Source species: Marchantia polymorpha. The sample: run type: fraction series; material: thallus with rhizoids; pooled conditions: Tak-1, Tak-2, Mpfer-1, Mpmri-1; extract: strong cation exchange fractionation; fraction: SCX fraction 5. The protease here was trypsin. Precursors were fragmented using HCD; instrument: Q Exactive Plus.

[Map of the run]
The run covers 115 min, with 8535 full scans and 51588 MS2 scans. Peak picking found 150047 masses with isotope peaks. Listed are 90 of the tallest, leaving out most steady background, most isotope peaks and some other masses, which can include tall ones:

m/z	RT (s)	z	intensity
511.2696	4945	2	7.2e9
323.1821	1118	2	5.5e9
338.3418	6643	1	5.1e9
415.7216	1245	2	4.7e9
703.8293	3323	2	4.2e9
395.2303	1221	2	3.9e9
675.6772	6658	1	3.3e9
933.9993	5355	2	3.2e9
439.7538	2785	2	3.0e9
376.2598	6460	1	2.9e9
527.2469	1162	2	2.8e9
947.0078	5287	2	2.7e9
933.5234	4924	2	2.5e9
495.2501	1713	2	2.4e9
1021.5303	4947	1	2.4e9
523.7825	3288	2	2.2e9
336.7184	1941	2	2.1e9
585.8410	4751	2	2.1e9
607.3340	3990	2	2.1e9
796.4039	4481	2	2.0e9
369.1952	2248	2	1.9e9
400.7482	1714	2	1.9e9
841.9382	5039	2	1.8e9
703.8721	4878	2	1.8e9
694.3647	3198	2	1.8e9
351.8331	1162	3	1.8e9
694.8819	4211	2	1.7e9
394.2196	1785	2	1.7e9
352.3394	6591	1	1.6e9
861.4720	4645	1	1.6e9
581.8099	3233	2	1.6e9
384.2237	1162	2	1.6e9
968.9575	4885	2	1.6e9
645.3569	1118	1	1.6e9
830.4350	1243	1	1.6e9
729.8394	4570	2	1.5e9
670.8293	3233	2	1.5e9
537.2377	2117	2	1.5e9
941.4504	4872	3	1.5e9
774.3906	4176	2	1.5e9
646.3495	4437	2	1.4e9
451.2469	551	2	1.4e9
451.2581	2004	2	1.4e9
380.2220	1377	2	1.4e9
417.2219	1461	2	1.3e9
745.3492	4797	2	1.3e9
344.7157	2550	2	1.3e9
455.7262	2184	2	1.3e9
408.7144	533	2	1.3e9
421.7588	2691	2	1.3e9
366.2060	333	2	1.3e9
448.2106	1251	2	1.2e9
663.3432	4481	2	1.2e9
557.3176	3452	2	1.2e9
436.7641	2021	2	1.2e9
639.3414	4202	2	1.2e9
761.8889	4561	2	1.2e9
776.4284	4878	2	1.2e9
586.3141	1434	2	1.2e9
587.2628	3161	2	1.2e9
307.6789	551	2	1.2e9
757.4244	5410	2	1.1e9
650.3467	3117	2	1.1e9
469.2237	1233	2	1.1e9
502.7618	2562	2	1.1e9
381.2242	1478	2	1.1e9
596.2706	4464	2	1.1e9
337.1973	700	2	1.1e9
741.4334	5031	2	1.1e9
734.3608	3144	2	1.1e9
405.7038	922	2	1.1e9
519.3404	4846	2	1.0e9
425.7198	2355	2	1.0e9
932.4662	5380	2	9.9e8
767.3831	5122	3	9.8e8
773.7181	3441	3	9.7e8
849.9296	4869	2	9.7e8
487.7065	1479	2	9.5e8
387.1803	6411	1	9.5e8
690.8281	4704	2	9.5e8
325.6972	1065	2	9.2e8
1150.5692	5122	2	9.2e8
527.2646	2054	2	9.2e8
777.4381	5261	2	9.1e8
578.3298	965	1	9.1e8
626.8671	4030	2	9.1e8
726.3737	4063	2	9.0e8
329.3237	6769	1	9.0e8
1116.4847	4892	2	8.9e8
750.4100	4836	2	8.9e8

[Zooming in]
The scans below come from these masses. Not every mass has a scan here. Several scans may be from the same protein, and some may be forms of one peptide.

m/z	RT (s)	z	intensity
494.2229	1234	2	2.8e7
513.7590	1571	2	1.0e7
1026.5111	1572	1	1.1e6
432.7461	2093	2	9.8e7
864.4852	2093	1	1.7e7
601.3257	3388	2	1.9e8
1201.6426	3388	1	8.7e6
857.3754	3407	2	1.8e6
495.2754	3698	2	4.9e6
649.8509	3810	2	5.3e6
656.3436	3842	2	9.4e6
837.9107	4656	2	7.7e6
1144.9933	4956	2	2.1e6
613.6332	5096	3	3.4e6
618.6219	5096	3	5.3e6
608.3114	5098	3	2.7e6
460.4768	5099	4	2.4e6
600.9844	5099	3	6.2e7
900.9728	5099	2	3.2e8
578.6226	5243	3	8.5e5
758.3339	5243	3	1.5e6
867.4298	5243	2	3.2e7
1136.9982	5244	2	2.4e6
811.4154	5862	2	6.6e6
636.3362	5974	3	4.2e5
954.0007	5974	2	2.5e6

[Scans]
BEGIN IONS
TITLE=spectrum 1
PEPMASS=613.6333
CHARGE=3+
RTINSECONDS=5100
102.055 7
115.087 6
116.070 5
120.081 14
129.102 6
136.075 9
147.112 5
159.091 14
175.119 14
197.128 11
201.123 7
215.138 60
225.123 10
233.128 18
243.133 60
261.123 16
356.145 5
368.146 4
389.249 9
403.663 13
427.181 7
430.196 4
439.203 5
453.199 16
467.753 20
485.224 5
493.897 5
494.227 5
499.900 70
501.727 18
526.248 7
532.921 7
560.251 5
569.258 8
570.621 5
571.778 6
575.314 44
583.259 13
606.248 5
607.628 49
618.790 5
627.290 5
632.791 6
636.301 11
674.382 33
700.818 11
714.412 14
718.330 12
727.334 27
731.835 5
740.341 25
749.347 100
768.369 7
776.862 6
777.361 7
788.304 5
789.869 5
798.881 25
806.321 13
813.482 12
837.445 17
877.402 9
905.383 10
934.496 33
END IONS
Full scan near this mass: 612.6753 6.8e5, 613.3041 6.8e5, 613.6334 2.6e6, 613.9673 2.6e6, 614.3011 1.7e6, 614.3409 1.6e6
Top candidate: ELVPEEAVPYVGETLR + a calcium ion in place of two protons (+37.947 Da) (site open) - good
Protein: Uroporphyrinogen decarboxylase (AXG93_4461s1010, A0A176WS67)
Ions assigned: 749.347 (y13(2+)), 499.900 (y13(3+)), 215.138 (a2), 243.133 (b2), 607.628 (parent-H2O(3+)), 575.314 (y5), 934.496 (y8), 674.382 (y6), 740.341 (y13-H2O(2+)), 798.881 (y14(2+)), 467.753 (y8(2+)), 233.128 (internal PY-CO), 837.445 (y7), 261.123 (internal PY), 175.119 (y1), 806.321 (b7), 636.301 (y11(2+)), 700.818 (y12(2+)), 197.128 (internal VP), 905.383 (b8), 225.123 (b2-H2O), 389.249 (y3), 136.075 (Y immonium), 877.402 (a8), 532.921 (y14(3+)), 102.055 (a1), 570.621 (y15(3+)), 627.290 (y11-H2O(2+)), 788.304 (b7-H2O), 789.869 (y14-H2O(2+))

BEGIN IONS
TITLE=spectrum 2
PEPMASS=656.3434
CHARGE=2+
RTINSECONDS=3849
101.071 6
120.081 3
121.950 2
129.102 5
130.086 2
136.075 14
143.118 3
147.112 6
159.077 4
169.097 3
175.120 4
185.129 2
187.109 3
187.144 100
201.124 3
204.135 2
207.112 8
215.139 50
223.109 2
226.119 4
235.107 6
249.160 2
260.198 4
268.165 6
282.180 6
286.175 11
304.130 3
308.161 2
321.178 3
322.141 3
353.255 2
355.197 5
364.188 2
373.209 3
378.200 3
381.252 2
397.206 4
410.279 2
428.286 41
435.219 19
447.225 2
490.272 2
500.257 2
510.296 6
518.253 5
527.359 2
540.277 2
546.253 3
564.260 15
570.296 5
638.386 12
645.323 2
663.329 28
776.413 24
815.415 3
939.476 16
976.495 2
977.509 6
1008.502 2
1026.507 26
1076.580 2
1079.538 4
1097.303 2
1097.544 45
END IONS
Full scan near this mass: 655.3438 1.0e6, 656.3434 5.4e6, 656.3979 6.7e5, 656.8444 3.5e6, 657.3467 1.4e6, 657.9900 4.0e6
Top candidate: TLASYIVEGGSSK - firm
Protein: Uroporphyrinogen decarboxylase (AXG93_4461s1010, A0A176WS67)
Ions assigned: 187.144 (a2), 215.139 (b2), 1097.544 (y11), 663.329 (y7), 1026.507 (y10), 776.413 (y8), 435.219 (y5), 939.476 (y9), 564.260 (y6), 136.075 (Y immonium), 286.175 (b3), 147.112 (y1), 268.165 (b3-H2O), 129.102 (y1-H2O), 355.197 (b4-H2O), 1079.538 (y11-H2O), 159.077 (internal AS), 304.130 (internal ASY-H2O), 378.200 (y4), 322.141 (internal ASY), 321.178 (y3), 373.209 (b4), 546.253 (y6-H2O), 364.188 (internal SYI), 185.129 (internal LA), 130.086 (y1-NH3), 645.323 (y7-H2O), 1008.502 (y10-H2O)

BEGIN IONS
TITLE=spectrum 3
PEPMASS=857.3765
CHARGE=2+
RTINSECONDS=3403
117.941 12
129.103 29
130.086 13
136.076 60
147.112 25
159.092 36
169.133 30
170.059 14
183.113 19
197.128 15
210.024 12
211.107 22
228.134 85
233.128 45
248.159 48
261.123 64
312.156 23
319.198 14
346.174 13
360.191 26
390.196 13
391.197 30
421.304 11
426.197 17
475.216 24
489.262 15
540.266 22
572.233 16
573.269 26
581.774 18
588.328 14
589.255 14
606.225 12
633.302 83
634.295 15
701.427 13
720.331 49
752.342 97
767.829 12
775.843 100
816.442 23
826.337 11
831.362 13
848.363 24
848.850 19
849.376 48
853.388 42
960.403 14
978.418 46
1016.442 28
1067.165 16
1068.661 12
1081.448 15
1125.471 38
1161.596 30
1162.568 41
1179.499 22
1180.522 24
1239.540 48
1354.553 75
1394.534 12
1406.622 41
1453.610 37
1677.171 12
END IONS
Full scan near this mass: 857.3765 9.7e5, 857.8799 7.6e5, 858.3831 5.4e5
Top candidate: YPVDNFEESPGC(+57.02)ATK - firm
Protein: DUF538 domain-containing protein (Mp_1g07370, A0AAF6AMJ3)
Ions assigned: 775.843 (y14(2+)), 633.302 (y6), 1354.553 (y12), 261.123 (b2), 136.076 (Y immonium), 720.331 (y7), 849.376 (y8), 248.159 (y2), 1239.540 (y11), 978.418 (y9), 233.128 (a2), 1125.471 (y10), 1453.610 (y13), 169.133 (internal PV-CO), 129.103 (y1-H2O), 360.191 (b3), 573.269 (internal PVDNF), 147.112 (y1), 848.363 (parent-H2O(2+)), 475.216 (b4), 312.156 (internal PVD), 848.850 (parent-NH3(2+)), 426.197 (internal PVDN), 572.233 (b5-NH3), 197.128 (internal PV), 1081.448 (b9), 589.255 (b5), 319.198 (y3), 960.403 (y9-H2O), 831.362 (y8-H2O), 130.086 (y1-NH3)

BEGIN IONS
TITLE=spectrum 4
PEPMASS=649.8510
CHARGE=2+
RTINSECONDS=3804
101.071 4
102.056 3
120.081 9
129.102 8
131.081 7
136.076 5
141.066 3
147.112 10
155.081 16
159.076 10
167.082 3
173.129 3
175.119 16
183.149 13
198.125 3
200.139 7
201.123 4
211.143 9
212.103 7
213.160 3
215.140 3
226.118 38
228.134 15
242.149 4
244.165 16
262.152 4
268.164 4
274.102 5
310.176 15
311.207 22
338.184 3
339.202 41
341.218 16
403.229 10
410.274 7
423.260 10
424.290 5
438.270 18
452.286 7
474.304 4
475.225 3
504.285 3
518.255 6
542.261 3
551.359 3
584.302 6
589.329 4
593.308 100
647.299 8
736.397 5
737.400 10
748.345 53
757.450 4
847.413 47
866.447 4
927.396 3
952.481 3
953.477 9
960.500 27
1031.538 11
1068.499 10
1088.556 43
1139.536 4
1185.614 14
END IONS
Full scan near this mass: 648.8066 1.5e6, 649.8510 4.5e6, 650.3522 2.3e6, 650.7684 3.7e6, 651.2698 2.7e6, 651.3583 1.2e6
Top candidate: IPGALVTEDVER - firm
Protein: Uncharacterized protein (Mp_1g24350, A0AAF6ATT1)
Ions assigned: 593.308 (y11(2+)), 748.345 (y6), 847.413 (y7), 1088.556 (y10), 339.202 (b4), 226.118 (internal PGA), 960.500 (y8), 311.207 (a4), 438.270 (internal PGALV), 155.081 (internal PG), 175.119 (y1), 341.218 (internal GALV), 1185.614 (y11), 183.149 (a2), 1031.538 (y9), 403.229 (y3), 211.143 (b2), 647.299 (y5), 452.286 (b5), 584.302 (y11-H2O(2+)), 518.255 (y4), 424.290 (a5), 268.164 (b3), 201.123 (internal VT), 242.149 (internal GAL), 213.160 (internal LV), 551.359 (b6), 102.056 (E immonium), 173.129 (internal VT-CO)

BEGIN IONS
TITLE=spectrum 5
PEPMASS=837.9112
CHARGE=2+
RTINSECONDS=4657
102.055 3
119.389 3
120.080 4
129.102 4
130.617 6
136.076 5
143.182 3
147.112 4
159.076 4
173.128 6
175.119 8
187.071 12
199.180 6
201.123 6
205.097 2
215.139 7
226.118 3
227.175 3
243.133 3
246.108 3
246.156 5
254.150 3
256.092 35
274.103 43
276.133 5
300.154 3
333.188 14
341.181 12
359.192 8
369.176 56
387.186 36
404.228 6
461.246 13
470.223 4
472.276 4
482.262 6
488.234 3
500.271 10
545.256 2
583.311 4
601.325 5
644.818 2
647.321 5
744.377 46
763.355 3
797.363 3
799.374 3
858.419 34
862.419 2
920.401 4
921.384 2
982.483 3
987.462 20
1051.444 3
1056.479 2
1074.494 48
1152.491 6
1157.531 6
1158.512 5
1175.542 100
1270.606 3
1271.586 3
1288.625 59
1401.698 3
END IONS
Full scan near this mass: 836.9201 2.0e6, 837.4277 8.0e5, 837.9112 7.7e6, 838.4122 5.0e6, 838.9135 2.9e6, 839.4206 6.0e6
Top candidate: DASIITSENPWGASAR - firm
Protein: Germin-like protein (AXG93_492s1060, A0A176W3H6)
Ions assigned: 1175.542 (y11), 1288.625 (y12), 369.176 (b4-H2O), 1074.494 (y10), 744.377 (y7), 274.103 (b3), 387.186 (b4), 256.092 (b3-H2O), 858.419 (y8), 987.462 (y9), 333.188 (y3), 461.246 (y5), 187.071 (b2), 500.271 (b5), 359.192 (a4), 175.119 (y1), 215.139 (internal IT), 201.123 (internal SI), 1157.531 (y11-H2O), 482.262 (b5-H2O), 199.180 (internal II-CO), 404.228 (y4), 173.128 (internal SI-CO), 1158.512 (y11-NH3), 246.156 (y2), 647.321 (y6), 583.311 (b6-H2O), 159.076 (a2), 472.276 (a5), 1401.698 (y13), 227.175 (internal II), 1271.586 (b12), 1270.606 (y12-H2O), 102.055 (E immonium), 246.108 (a3), 1056.479 (y10-H2O), 644.818 (y12(2+))

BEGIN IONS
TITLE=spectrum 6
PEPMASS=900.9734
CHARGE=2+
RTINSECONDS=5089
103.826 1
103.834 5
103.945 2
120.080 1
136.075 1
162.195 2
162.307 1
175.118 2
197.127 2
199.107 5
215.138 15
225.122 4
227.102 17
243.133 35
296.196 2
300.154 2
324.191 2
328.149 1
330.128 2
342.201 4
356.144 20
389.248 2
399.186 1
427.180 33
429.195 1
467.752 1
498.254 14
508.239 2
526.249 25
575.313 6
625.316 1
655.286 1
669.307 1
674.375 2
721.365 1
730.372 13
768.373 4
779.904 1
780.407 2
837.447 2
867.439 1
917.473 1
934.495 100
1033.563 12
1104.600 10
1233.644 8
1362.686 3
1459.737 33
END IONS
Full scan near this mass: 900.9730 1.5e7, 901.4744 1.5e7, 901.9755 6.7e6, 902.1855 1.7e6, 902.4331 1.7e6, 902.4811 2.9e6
Relative to scan 1, the neutral mass is about 37.95 Da lighter. The peaks in common include that scan's b2, y1, y3, y5, y6, y7, y8 and y8(2+). Moved by the same mass, divided by the ion's charge: scan 1's b7 to 768.373, b8 to 867.439, y13(2+) to 730.372, y14(2+) to 779.904.
Top candidate: ELVPEEAVPYVGETLR - firm
Protein: Uroporphyrinogen decarboxylase (AXG93_4461s1010, A0A176WS67)
Ions assigned: 934.495 (y8), 243.133 (b2), 1459.737 (y13), 427.180 (internal PEEA), 526.249 (internal PEEAV), 356.144 (internal PEE), 227.102 (internal PE), 215.138 (a2), 730.372 (y13(2+)), 1033.563 (y9), 1104.600 (y10), 1233.644 (y11), 575.313 (y5), 199.107 (internal PE-CO), 768.373 (b7), 225.122 (b2-H2O), 342.201 (b3), 1362.686 (y12), 175.118 (y1), 197.127 (internal VP), 837.447 (y7), 780.407 (y14(2+) isotope), 324.191 (b3-H2O), 674.375 (y6), 330.128 (internal EEA), 300.154 (internal EAV), 389.248 (y3), 917.473 (y8-NH3), 867.439 (b8), 467.752 (y8(2+)), 779.904 (y14(2+)), 429.195 (internal EEAV), 721.365 (y13-H2O(2+)), 136.075 (Y immonium)

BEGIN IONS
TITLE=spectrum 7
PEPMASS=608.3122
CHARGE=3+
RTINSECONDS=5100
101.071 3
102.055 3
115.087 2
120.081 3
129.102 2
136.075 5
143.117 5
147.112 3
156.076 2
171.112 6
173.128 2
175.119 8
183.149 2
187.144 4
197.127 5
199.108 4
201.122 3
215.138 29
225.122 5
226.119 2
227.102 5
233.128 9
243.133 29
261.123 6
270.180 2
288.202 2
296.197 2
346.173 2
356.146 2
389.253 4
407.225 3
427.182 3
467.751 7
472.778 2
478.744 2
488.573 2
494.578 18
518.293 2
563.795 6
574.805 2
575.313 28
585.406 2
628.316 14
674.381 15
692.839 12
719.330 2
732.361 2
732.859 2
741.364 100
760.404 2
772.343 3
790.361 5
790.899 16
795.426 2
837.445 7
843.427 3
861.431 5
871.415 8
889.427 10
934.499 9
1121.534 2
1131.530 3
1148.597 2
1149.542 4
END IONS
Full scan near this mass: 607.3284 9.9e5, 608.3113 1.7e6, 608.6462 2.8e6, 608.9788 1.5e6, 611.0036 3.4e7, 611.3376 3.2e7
Relative to scan 6, this peptide measures about 21.98 Da heavier. Shared peaks include that scan's b2, y1, y3, y5, y6, y7, y8 and y8(2+). Shifted by that mass, divided by the ion's charge: that scan's b7 to 790.361, b8 to 889.427, y13(2+) to 741.364, y14(2+) to 790.899.
Top candidate: ELVPEEAVPYVGETLR, carrying a sodium ion in place of a proton (+21.982 Da) at an undetermined site - good
Protein: Uroporphyrinogen decarboxylase (AXG93_4461s1010, A0A176WS67)
Ions assigned: 741.364 (y13(2+)), 215.138 (a2), 243.133 (b2), 575.313 (y5), 494.578 (y13(3+)), 790.899 (y14(2+)), 674.381 (y6), 628.316 (y11(2+)), 692.839 (y12(2+)), 889.427 (b8), 934.499 (y8), 233.128 (internal PY-CO), 175.119 (y1), 871.415 (b8-H2O), 467.751 (y8(2+)), 837.445 (y7), 261.123 (internal PY), 171.112 (internal AV), 861.431 (a8), 143.117 (internal AV-CO), 225.122 (b2-H2O), 136.075 (Y immonium), 197.127 (internal VP), 790.361 (b7), 227.102 (internal PE), 199.108 (internal PE-CO), 389.253 (y3), 1149.542 (b10), 772.343 (b7-H2O), 1131.530 (b10-H2O), 102.055 (a1), 518.293 (y4), 732.859 (y13-H2O(2+) isotope), 288.202 (y2), 732.361 (y13-H2O(2+))

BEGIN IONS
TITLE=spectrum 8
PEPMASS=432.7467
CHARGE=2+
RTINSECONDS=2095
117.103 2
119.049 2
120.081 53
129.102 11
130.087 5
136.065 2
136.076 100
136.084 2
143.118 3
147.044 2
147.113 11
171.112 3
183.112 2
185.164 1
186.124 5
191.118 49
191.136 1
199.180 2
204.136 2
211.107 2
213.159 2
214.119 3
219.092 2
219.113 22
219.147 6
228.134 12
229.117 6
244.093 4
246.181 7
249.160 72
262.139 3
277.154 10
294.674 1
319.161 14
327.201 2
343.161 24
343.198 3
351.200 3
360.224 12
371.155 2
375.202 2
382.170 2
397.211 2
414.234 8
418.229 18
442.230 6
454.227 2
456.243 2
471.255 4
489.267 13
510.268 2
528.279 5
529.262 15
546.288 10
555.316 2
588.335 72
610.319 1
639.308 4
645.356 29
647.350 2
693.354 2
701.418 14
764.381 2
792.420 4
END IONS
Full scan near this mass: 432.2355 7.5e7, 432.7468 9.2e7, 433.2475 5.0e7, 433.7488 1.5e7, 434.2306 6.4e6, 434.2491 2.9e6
Top candidate: YIVENVK - firm
Protein: Uroporphyrinogen decarboxylase (AXG93_4461s1010, A0A176WS67)
Ions assigned: 136.076 (Y immonium), 249.160 (a2), 588.335 (y5), 701.418 (y6), 489.267 (y4), 360.224 (y3), 147.113 (y1), 129.102 (y1-H2O), 277.154 (b2), 246.181 (y2), 229.117 (internal VE), 130.087 (y1-NH3), 186.124 (internal NV-CO), 244.093 (internal EN), 471.255 (y4-H2O), 343.198 (y3-NH3), 214.119 (internal NV), 456.243 (internal IVEN), 211.107 (internal VE-H2O), 213.159 (internal IV), 185.164 (internal IV-CO), 294.674 (y5(2+))
Further peaks fit a co-eluting peptide: VAGDVAFGK, charge 2, m/z 432.23; its peaks: 171.112 (b2), 204.136 (y2), 228.134 (b3), 343.161 (b4), 351.200 (y3), 442.230 (b5), 693.354 (y7)

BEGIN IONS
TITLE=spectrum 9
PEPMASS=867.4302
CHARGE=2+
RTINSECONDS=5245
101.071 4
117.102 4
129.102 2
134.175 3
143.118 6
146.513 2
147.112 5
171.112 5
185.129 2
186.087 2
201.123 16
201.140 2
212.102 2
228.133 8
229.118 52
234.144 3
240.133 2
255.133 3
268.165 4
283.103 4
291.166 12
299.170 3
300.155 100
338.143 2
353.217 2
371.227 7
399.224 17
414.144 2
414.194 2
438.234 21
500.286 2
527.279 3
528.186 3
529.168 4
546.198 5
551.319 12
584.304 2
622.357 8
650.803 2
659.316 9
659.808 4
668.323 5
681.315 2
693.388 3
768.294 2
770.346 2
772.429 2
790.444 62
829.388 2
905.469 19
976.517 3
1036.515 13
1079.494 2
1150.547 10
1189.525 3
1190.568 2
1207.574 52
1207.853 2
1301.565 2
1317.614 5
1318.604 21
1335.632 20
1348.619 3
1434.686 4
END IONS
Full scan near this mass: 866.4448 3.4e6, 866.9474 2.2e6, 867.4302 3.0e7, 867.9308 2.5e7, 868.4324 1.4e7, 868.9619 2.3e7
Top candidate: DLAVQGNMDPAALFGSK - firm
Protein: Uroporphyrinogen decarboxylase (AXG93_4461s1010, A0A176WS67)
Ions assigned: 300.155 (b3), 790.444 (y8), 229.118 (b2), 1207.574 (y12), 1318.604 (y13-NH3), 438.234 (y4), 1335.632 (y13), 905.469 (y9), 399.224 (b4), 201.123 (a2), 1036.515 (y10), 291.166 (y3), 551.319 (y5), 1150.547 (y11), 659.316 (y13-H2O(2+)), 228.133 (internal VQ), 622.357 (y6), 371.227 (a4), 143.118 (internal AV-CO), 1317.614 (y13-H2O), 171.112 (internal AV), 668.323 (y13(2+)), 147.112 (y1), 101.071 (Q immonium), 1434.686 (y14), 659.808 (y13-NH3(2+)), 299.170 (internal AVQ), 527.279 (b5), 693.388 (y7), 234.144 (y2), 829.388 (b8), 185.129 (internal LA), 129.102 (y1-H2O), 584.304 (b6), 353.217 (internal PAAL), 240.133 (internal PAA), 772.429 (y8-H2O), 681.315 (b7-NH3), 186.087 (internal QG), 500.286 (internal PAALF)

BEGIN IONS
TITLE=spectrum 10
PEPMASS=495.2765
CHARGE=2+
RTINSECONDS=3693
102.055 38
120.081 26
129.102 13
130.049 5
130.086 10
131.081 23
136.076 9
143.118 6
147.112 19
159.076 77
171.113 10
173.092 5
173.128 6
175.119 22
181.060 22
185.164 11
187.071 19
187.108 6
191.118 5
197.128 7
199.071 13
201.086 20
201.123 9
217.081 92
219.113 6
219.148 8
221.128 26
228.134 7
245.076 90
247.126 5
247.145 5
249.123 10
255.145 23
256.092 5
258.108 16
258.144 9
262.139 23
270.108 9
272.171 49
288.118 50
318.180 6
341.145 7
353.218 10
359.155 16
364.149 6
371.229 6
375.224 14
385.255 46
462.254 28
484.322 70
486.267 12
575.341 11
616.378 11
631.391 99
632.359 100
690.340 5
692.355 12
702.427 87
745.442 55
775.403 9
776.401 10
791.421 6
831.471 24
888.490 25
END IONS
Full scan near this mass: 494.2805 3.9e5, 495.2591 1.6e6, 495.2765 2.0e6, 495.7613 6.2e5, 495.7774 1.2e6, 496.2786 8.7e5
Top candidate: TGEAFVIPR - firm
Protein: Germin-like protein (AXG93_492s1060, A0A176W3H6)
Ions assigned: 631.391 (y5), 702.427 (y6), 159.076 (b2), 484.322 (y4), 288.118 (b3), 272.171 (y2), 385.255 (y3), 102.055 (E immonium), 120.081 (F immonium), 888.490 (y8), 831.471 (y7), 255.145 (y2-NH3), 131.081 (a2), 175.119 (y1), 201.086 (internal EA), 187.071 (internal GE), 359.155 (b4), 258.108 (internal GEA), 486.267 (parent-H2O(2+)), 270.108 (b3-H2O), 219.148 (internal FV-CO), 341.145 (b4-H2O), 219.113 (internal AF), 318.180 (internal AFV), 173.092 (internal EA-CO), 247.145 (internal FV), 191.118 (internal AF-CO)

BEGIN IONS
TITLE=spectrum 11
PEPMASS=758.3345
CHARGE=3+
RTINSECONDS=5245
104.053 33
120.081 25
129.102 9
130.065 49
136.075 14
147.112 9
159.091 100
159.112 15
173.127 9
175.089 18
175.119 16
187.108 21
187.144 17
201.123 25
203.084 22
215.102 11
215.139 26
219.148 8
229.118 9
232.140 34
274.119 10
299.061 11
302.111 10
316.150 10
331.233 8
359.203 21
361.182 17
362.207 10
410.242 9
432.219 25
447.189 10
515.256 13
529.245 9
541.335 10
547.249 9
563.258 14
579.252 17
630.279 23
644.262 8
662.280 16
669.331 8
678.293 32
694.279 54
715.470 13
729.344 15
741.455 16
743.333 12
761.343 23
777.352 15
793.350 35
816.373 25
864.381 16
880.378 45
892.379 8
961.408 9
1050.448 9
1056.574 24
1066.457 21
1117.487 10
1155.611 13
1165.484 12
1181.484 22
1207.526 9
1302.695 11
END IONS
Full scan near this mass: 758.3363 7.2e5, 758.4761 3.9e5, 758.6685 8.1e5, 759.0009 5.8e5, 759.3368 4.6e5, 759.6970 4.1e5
Top candidate: MATSGVDVMSLDWSVDM(+15.99)AEGR - firm
Protein: Uroporphyrinogen decarboxylase (AXG93_4461s1010, A0A176WS67)
Ions assigned: 159.091 (W immonium), 694.279 (y6), 880.378 (y8), 793.350 (y7), 232.140 (y2), 104.053 (M immonium), 201.123 (internal SL), 432.219 (y4), 630.279 (y6-CH4SO), 761.343 (b8), 203.084 (b2), 1181.484 (y10), 1066.457 (y9), 187.108 (internal SV), 175.089 (a2), 361.182 (y3), 579.252 (y5), 662.280 (b7), 175.119 (y1), 159.112 (internal SV-CO), 729.344 (y7-CH4SO), 515.256 (y5-CH4SO), 743.333 (b8-H2O), 215.102 (internal VD), 316.150 (internal SLD), 302.111 (internal DW), 274.119 (internal WS), 1117.487 (y10-CH4SO), 447.189 (internal MSLD), 1207.526 (b12), 547.249 (b6), 173.127 (internal SL-CO), 961.408 (b10-H2O), 229.118 (internal LD), 529.245 (b6-H2O), 892.379 (b9), 644.262 (b7-H2O)

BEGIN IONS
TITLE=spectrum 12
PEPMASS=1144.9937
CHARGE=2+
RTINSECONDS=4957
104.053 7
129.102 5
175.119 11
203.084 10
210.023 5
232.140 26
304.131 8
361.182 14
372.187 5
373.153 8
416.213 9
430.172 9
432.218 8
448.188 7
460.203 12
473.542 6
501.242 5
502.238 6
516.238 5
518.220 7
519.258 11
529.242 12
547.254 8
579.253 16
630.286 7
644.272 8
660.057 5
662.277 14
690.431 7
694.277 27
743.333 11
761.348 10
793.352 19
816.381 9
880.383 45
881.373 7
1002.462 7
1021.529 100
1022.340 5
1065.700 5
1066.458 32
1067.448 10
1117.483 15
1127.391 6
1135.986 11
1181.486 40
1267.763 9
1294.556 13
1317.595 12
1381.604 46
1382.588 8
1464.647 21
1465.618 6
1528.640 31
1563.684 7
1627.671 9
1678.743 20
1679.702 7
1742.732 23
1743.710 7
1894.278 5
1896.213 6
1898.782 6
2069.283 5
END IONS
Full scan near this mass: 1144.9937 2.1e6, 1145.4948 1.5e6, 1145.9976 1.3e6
Compared with scan 11, this peptide measures about 15.99 Da heavier. The peaks in common include that scan's y3, y4, y5, y6, y7, y8, y9 and y10.
Top candidate: MATSGVDVM(+15.99)SLDWSVDM(+15.99)AEGR - firm
Protein: Uroporphyrinogen decarboxylase (AXG93_4461s1010, A0A176WS67)
Ions assigned: 1381.604 (y12), 880.383 (y8), 1181.486 (y10), 1066.458 (y9), 1528.640 (y13), 694.277 (y6), 232.140 (y2), 1742.732 (y15), 1464.647 (y13-CH4SO), 1678.743 (y15-CH4SO), 793.352 (y7), 579.253 (y5), 1117.483 (y10-CH4SO), 662.277 (b7), 361.182 (y3), 1294.556 (y11), 529.242 (b6-H2O), 1317.595 (y12-CH4SO), 1135.986 (parent-H2O(2+)), 743.333 (b8-H2O), 175.119 (y1), 519.258 (a6), 761.348 (b8), 203.084 (b2), 430.172 (b5-H2O), 816.381 (y8-CH4SO), 547.254 (b6), 644.272 (b7-H2O), 304.131 (b3), 432.218 (y4), 373.153 (b4-H2O), 1002.462 (y9-CH4SO), 104.053 (M immonium), 630.286 (y6-CH4SO), 448.188 (b5)

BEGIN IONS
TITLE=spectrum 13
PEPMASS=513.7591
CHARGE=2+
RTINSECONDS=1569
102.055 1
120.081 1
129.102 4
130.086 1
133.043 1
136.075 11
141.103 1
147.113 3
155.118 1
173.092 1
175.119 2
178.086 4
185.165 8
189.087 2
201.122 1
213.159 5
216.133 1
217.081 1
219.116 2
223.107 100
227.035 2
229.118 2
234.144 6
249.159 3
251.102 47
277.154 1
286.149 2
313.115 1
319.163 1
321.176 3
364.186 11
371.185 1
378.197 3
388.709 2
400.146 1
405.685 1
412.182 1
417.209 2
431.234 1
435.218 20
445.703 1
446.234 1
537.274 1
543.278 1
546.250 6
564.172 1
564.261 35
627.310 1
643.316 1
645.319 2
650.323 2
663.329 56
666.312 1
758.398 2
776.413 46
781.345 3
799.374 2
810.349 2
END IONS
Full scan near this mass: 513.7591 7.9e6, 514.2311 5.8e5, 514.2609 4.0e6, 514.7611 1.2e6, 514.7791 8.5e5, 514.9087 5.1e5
Relative to scan 2, the neutral mass is about 285.17 Da lighter. Recurring here: that scan's y1, y3, y4, y5, y6, y7 and y8.
Top candidate: SYIVEGGSSK - firm
Protein: Uroporphyrinogen decarboxylase (AXG93_4461s1010, A0A176WS67)
Ions assigned: 223.107 (a2), 663.329 (y7), 251.102 (b2), 776.413 (y8), 564.261 (y6), 435.218 (y5), 364.186 (b3), 136.075 (Y immonium), 185.165 (internal IV-CO), 546.250 (y6-H2O), 234.144 (y2), 213.159 (internal IV), 129.102 (y1-H2O), 321.176 (y3), 378.197 (y4), 147.113 (y1), 249.159 (internal YI-CO), 645.319 (y7-H2O), 417.209 (y5-H2O), 758.398 (y8-H2O), 388.709 (y8(2+)), 229.118 (internal VE), 102.055 (E immonium), 277.154 (internal YI), 216.133 (y2-H2O), 130.086 (y1-NH3), 201.122 (internal VE-CO)

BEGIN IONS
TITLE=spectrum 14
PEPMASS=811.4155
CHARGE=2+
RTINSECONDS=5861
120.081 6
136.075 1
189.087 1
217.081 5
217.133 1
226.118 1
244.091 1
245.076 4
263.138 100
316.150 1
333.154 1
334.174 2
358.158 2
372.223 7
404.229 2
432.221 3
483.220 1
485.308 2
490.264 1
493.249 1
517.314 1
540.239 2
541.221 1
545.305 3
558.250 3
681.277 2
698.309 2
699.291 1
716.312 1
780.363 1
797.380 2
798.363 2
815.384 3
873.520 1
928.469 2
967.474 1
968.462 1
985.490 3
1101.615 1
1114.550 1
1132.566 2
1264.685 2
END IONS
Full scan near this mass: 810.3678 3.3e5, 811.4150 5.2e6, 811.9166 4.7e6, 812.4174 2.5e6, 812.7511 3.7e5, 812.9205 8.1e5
Top candidate: SEVGNASAVLGFVGAPF - firm
Protein: Uroporphyrinogen decarboxylase (AXG93_4461s1010, A0A176WS67)
Ions assigned: 263.138 (y2), 120.081 (F immonium), 217.081 (b2), 985.490 (b11), 558.250 (b6), 815.384 (b9), 1132.566 (b12), 334.174 (y3), 798.363 (b9-NH3), 698.309 (b8-H2O), 797.380 (b9-H2O), 540.239 (b6-H2O), 928.469 (b10), 226.118 (internal GAP), 490.264 (y5), 699.291 (b8-NH3), 716.312 (b8), 189.087 (a2), 541.221 (b6-NH3), 1114.550 (b12-H2O), 968.462 (b11-NH3), 316.150 (b3), 967.474 (b11-H2O)

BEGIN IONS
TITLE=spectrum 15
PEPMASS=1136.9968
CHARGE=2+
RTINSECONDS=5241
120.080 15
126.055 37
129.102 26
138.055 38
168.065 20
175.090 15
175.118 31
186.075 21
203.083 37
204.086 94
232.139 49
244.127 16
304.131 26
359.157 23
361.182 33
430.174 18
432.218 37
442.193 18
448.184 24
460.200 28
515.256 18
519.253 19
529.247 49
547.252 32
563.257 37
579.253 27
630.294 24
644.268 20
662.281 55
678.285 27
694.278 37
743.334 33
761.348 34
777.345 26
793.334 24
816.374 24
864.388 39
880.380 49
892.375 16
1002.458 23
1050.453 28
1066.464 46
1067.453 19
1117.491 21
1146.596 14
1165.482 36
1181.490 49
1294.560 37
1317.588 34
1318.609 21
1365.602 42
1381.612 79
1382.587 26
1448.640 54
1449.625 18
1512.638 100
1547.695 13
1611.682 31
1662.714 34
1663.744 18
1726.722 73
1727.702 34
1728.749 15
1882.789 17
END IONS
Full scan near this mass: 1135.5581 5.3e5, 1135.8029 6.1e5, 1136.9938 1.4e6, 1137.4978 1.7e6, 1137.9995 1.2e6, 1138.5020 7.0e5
The same neutral mass as scan 11, at another charge and at about the same time. Recurring here: that scan's y2, y3, y4, y5, y6, y8, y9 and y10.
Top candidate: MATSGVDVMSLDWSVDM(+15.99)AEGR - firm
Protein: Uroporphyrinogen decarboxylase (AXG93_4461s1010, A0A176WS67)
Ions assigned: 1512.638 (y13), 1381.612 (y12), 1726.722 (y15), 662.281 (b7), 1448.640 (y13-CH4SO), 1181.490 (y10), 232.139 (y2), 529.247 (b6-H2O), 880.380 (y8), 1066.464 (y9), 1294.560 (y11), 694.278 (y6), 203.083 (b2), 432.218 (y4), 761.348 (b8), 743.334 (b8-H2O), 361.182 (y3), 547.252 (b6), 175.118 (y1), 579.253 (y5), 304.131 (b3), 448.184 (b5), 359.157 (internal SGVD), 1002.458 (y9-CH4SO), 1117.491 (y10-CH4SO), 644.268 (b7-H2O), 519.253 (a6), 430.174 (b5-H2O), 515.256 (y5-CH4SO), 244.127 (internal SGV), 175.090 (a2)

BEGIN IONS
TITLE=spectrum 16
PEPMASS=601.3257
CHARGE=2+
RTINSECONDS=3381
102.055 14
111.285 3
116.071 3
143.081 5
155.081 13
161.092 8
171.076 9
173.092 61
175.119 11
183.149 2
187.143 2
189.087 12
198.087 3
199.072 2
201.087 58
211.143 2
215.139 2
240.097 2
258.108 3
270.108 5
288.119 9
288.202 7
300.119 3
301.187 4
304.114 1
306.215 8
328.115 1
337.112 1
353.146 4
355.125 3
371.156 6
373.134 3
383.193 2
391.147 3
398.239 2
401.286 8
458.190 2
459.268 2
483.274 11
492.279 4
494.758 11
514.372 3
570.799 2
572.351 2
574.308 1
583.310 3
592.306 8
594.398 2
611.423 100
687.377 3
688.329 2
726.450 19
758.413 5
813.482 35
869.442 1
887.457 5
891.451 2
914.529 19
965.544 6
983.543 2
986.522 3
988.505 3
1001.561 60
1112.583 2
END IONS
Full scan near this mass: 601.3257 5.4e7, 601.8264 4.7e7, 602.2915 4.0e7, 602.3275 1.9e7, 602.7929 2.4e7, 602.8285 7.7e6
Top candidate: AESTSDPILLR - firm
Protein: Uroporphyrinogen decarboxylase (AXG93_4461s1010, A0A176WS67)
Ions assigned: 611.423 (y5), 173.092 (a2), 1001.561 (y9), 201.087 (b2), 813.482 (y7), 914.529 (y8), 726.450 (y6), 102.055 (E immonium), 189.087 (internal ST), 175.119 (y1), 171.076 (internal ST-H2O), 288.119 (b3), 306.215 (y5(2+)), 161.092 (internal ST-CO), 401.286 (y3), 288.202 (y2), 371.156 (b4-H2O), 270.108 (b3-H2O), 492.279 (y9-H2O(2+)), 391.147 (internal STSD), 514.372 (y4), 300.119 (internal SDP), 983.543 (y9-H2O), 458.190 (b5-H2O), 398.239 (y7-H2O(2+)), 183.149 (internal PI-CO), 211.143 (internal PI), 594.398 (y5-NH3), 304.114 (internal TSD)

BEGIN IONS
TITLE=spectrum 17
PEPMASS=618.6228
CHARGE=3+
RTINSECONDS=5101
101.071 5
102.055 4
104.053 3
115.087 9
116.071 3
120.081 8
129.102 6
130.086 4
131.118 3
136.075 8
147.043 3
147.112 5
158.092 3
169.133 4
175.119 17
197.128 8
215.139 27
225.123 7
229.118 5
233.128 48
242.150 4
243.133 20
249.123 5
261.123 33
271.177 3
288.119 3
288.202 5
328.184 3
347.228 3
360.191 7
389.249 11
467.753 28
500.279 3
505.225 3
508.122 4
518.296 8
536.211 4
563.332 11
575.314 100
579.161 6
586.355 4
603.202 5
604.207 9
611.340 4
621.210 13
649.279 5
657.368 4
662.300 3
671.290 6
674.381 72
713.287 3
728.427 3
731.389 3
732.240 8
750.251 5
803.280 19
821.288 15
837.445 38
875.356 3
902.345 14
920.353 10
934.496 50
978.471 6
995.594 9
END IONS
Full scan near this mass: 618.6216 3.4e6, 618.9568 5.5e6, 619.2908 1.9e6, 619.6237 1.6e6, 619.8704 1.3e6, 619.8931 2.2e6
Compared with scan 6, this peptide measures about 52.91 Da heavier. Recurring here: that scan's b2, y1, y3, y5, y6, y7, y8 and y8(2+). Moved by the same mass: that scan's b7 to 821.288, b8 to 920.353.
Top candidate: ELVPEEAVPYVGETLR, carrying an iron(III) ion in place of three protons (+52.911 Da) at an undetermined site - good
Protein: Uroporphyrinogen decarboxylase (AXG93_4461s1010, A0A176WS67)
Ions assigned: 575.314 (y5), 674.381 (y6), 934.496 (y8), 233.128 (internal PY-CO), 837.445 (y7), 261.123 (internal PY), 467.753 (y8(2+)), 215.139 (a2), 243.133 (b2), 803.280 (b7-H2O), 175.119 (y1), 821.288 (b7), 902.345 (b8-H2O), 621.210 (b5), 389.249 (y3), 920.353 (b8), 518.296 (y4), 732.240 (b6-H2O), 136.075 (Y immonium), 197.128 (internal VP), 360.191 (internal VPY), 225.123 (b2-H2O), 579.161 (internal PE(+52.91)EAV), 750.251 (b6), 603.202 (b5-H2O), 288.202 (y2), 508.122 (internal VPE(+52.91)E), 169.133 (internal VP-CO), 102.055 (a1), 288.119 (internal GET), 271.177 (y2-NH3), 500.279 (y4-H2O), 158.092 (y1-NH3)

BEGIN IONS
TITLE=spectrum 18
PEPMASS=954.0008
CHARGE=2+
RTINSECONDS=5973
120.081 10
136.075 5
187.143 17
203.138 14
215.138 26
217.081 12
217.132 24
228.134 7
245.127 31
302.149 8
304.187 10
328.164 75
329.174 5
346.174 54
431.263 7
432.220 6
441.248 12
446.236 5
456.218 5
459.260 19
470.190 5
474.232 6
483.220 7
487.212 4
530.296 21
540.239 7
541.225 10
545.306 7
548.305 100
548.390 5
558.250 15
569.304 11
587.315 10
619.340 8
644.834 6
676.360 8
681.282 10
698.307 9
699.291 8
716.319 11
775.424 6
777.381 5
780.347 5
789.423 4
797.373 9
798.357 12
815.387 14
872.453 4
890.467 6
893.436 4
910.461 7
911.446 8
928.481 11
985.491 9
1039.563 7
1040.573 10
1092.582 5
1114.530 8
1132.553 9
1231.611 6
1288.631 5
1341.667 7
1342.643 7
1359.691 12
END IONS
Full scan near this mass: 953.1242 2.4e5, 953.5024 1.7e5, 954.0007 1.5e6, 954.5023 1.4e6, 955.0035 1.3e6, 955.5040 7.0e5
Compared with scan 14, this peptide measures about 285.17 Da heavier. Recurring here: scan 14's b2, b6, b8, b9, b10, b11 and b12. Moved by the same mass: scan 14's y2 to 548.305 (y5 here), y3 to 619.340 (y6 here), y5 to 775.424 (y8 here).
Top candidate: SEVGNASAVLGFVGAPFTLA - firm
Protein: Uroporphyrinogen decarboxylase (AXG93_4461s1010, A0A176WS67)
Ions assigned: 548.305 (y5), 328.164 (internal PFT-H2O), 346.174 (internal PFT), 245.127 (internal PF), 215.138 (internal TL), 217.132 (internal PF-CO), 530.296 (y5-H2O), 459.260 (internal PFTL), 187.143 (internal TL-CO), 558.250 (b6), 203.138 (y2), 815.387 (b9), 1359.691 (b15), 217.081 (b2), 798.357 (b9-NH3), 716.319 (b8), 928.481 (b10), 541.225 (b6-NH3), 304.187 (y3), 120.081 (F immonium), 797.373 (b9-H2O), 985.491 (b11), 1132.553 (b12), 698.307 (b8-H2O), 619.340 (y6), 699.291 (b8-NH3), 911.446 (b10-NH3), 676.360 (y7), 1341.667 (b15-H2O), 540.239 (b6-H2O), 1342.643 (b15-NH3), 910.461 (b10-H2O), 228.134 (internal VGA), 775.424 (y8), 1231.611 (b13), 470.190 (b5-NH3), 1288.631 (b14), 487.212 (b5)

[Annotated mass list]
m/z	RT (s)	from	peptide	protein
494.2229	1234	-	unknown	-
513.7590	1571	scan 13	SYIVEGGSSK	Uroporphyrinogen decarboxylase (A0A176WS67)
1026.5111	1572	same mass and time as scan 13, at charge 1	SYIVEGGSSK	Uroporphyrinogen decarboxylase (A0A176WS67)
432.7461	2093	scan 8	YIVENVK	Uroporphyrinogen decarboxylase (A0A176WS67)
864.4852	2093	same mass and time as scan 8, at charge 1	YIVENVK	Uroporphyrinogen decarboxylase (A0A176WS67)
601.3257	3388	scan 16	AESTSDPILLR	Uroporphyrinogen decarboxylase (A0A176WS67)
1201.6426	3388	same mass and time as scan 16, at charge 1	AESTSDPILLR	Uroporphyrinogen decarboxylase (A0A176WS67)
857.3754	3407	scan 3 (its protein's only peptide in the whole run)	YPVDNFEESPGC(+57.02)ATK	DUF538 domain-containing protein (A0AAF6AMJ3) (rests on one peptide)
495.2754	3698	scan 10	TGEAFVIPR	Germin-like protein (A0A176W3H6)
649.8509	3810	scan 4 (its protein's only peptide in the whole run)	IPGALVTEDVER	Uncharacterized protein (A0AAF6ATT1) (rests on one peptide)
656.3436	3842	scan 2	TLASYIVEGGSSK	Uroporphyrinogen decarboxylase (A0A176WS67)
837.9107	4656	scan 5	DASIITSENPWGASAR	Germin-like protein (A0A176W3H6)
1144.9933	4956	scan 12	MATSGVDVM(+15.99)SLDWSVDM(+15.99)AEGR	Uroporphyrinogen decarboxylase (A0A176WS67)
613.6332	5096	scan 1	ELVPEEAVPYVGETLR plus a calcium ion in place of two protons (+37.947 Da), site not determined	Uroporphyrinogen decarboxylase (A0A176WS67)
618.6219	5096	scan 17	ELVPEEAVPYVGETLR plus an iron(III) ion in place of three protons (+52.911 Da), site not determined	Uroporphyrinogen decarboxylase (A0A176WS67)
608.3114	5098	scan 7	ELVPEEAVPYVGETLR and a sodium ion in place of a proton (+21.982 Da), position not fixed by the fragments	Uroporphyrinogen decarboxylase (A0A176WS67)
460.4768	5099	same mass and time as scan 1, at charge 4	ELVPEEAVPYVGETLR and a calcium ion in place of two protons (+37.947 Da), position not fixed by the fragments	Uroporphyrinogen decarboxylase (A0A176WS67)
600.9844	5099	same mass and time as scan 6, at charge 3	ELVPEEAVPYVGETLR	Uroporphyrinogen decarboxylase (A0A176WS67)
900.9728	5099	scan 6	ELVPEEAVPYVGETLR	Uroporphyrinogen decarboxylase (A0A176WS67)
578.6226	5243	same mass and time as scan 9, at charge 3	DLAVQGNMDPAALFGSK	Uroporphyrinogen decarboxylase (A0A176WS67)
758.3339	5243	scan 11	MATSGVDVMSLDWSVDM(+15.99)AEGR	Uroporphyrinogen decarboxylase (A0A176WS67)
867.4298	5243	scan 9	DLAVQGNMDPAALFGSK	Uroporphyrinogen decarboxylase (A0A176WS67)
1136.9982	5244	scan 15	MATSGVDVMSLDWSVDM(+15.99)AEGR	Uroporphyrinogen decarboxylase (A0A176WS67)
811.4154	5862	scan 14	SEVGNASAVLGFVGAPF	Uroporphyrinogen decarboxylase (A0A176WS67)
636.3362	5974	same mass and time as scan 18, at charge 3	SEVGNASAVLGFVGAPFTLA	Uroporphyrinogen decarboxylase (A0A176WS67)
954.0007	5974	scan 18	SEVGNASAVLGFVGAPFTLA	Uroporphyrinogen decarboxylase (A0A176WS67)

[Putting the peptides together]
- Scans 1, 2, 6, 7, 8, 9, 11, 12, 13, 14, 15, 16, 17 and 18: 9 peptides of Uroporphyrinogen decarboxylase (AXG93_4461s1010, A0A176WS67). These scans cover residues 64-74, 177-192, 196-225, 292-298, 320-340 and 346-362 of its 410 residues.
- Scans 5 and 10: 2 peptides of Germin-like protein (AXG93_492s1060, A0A176W3H6). These scans cover residues 54-69 and 140-148 of its 261 residues.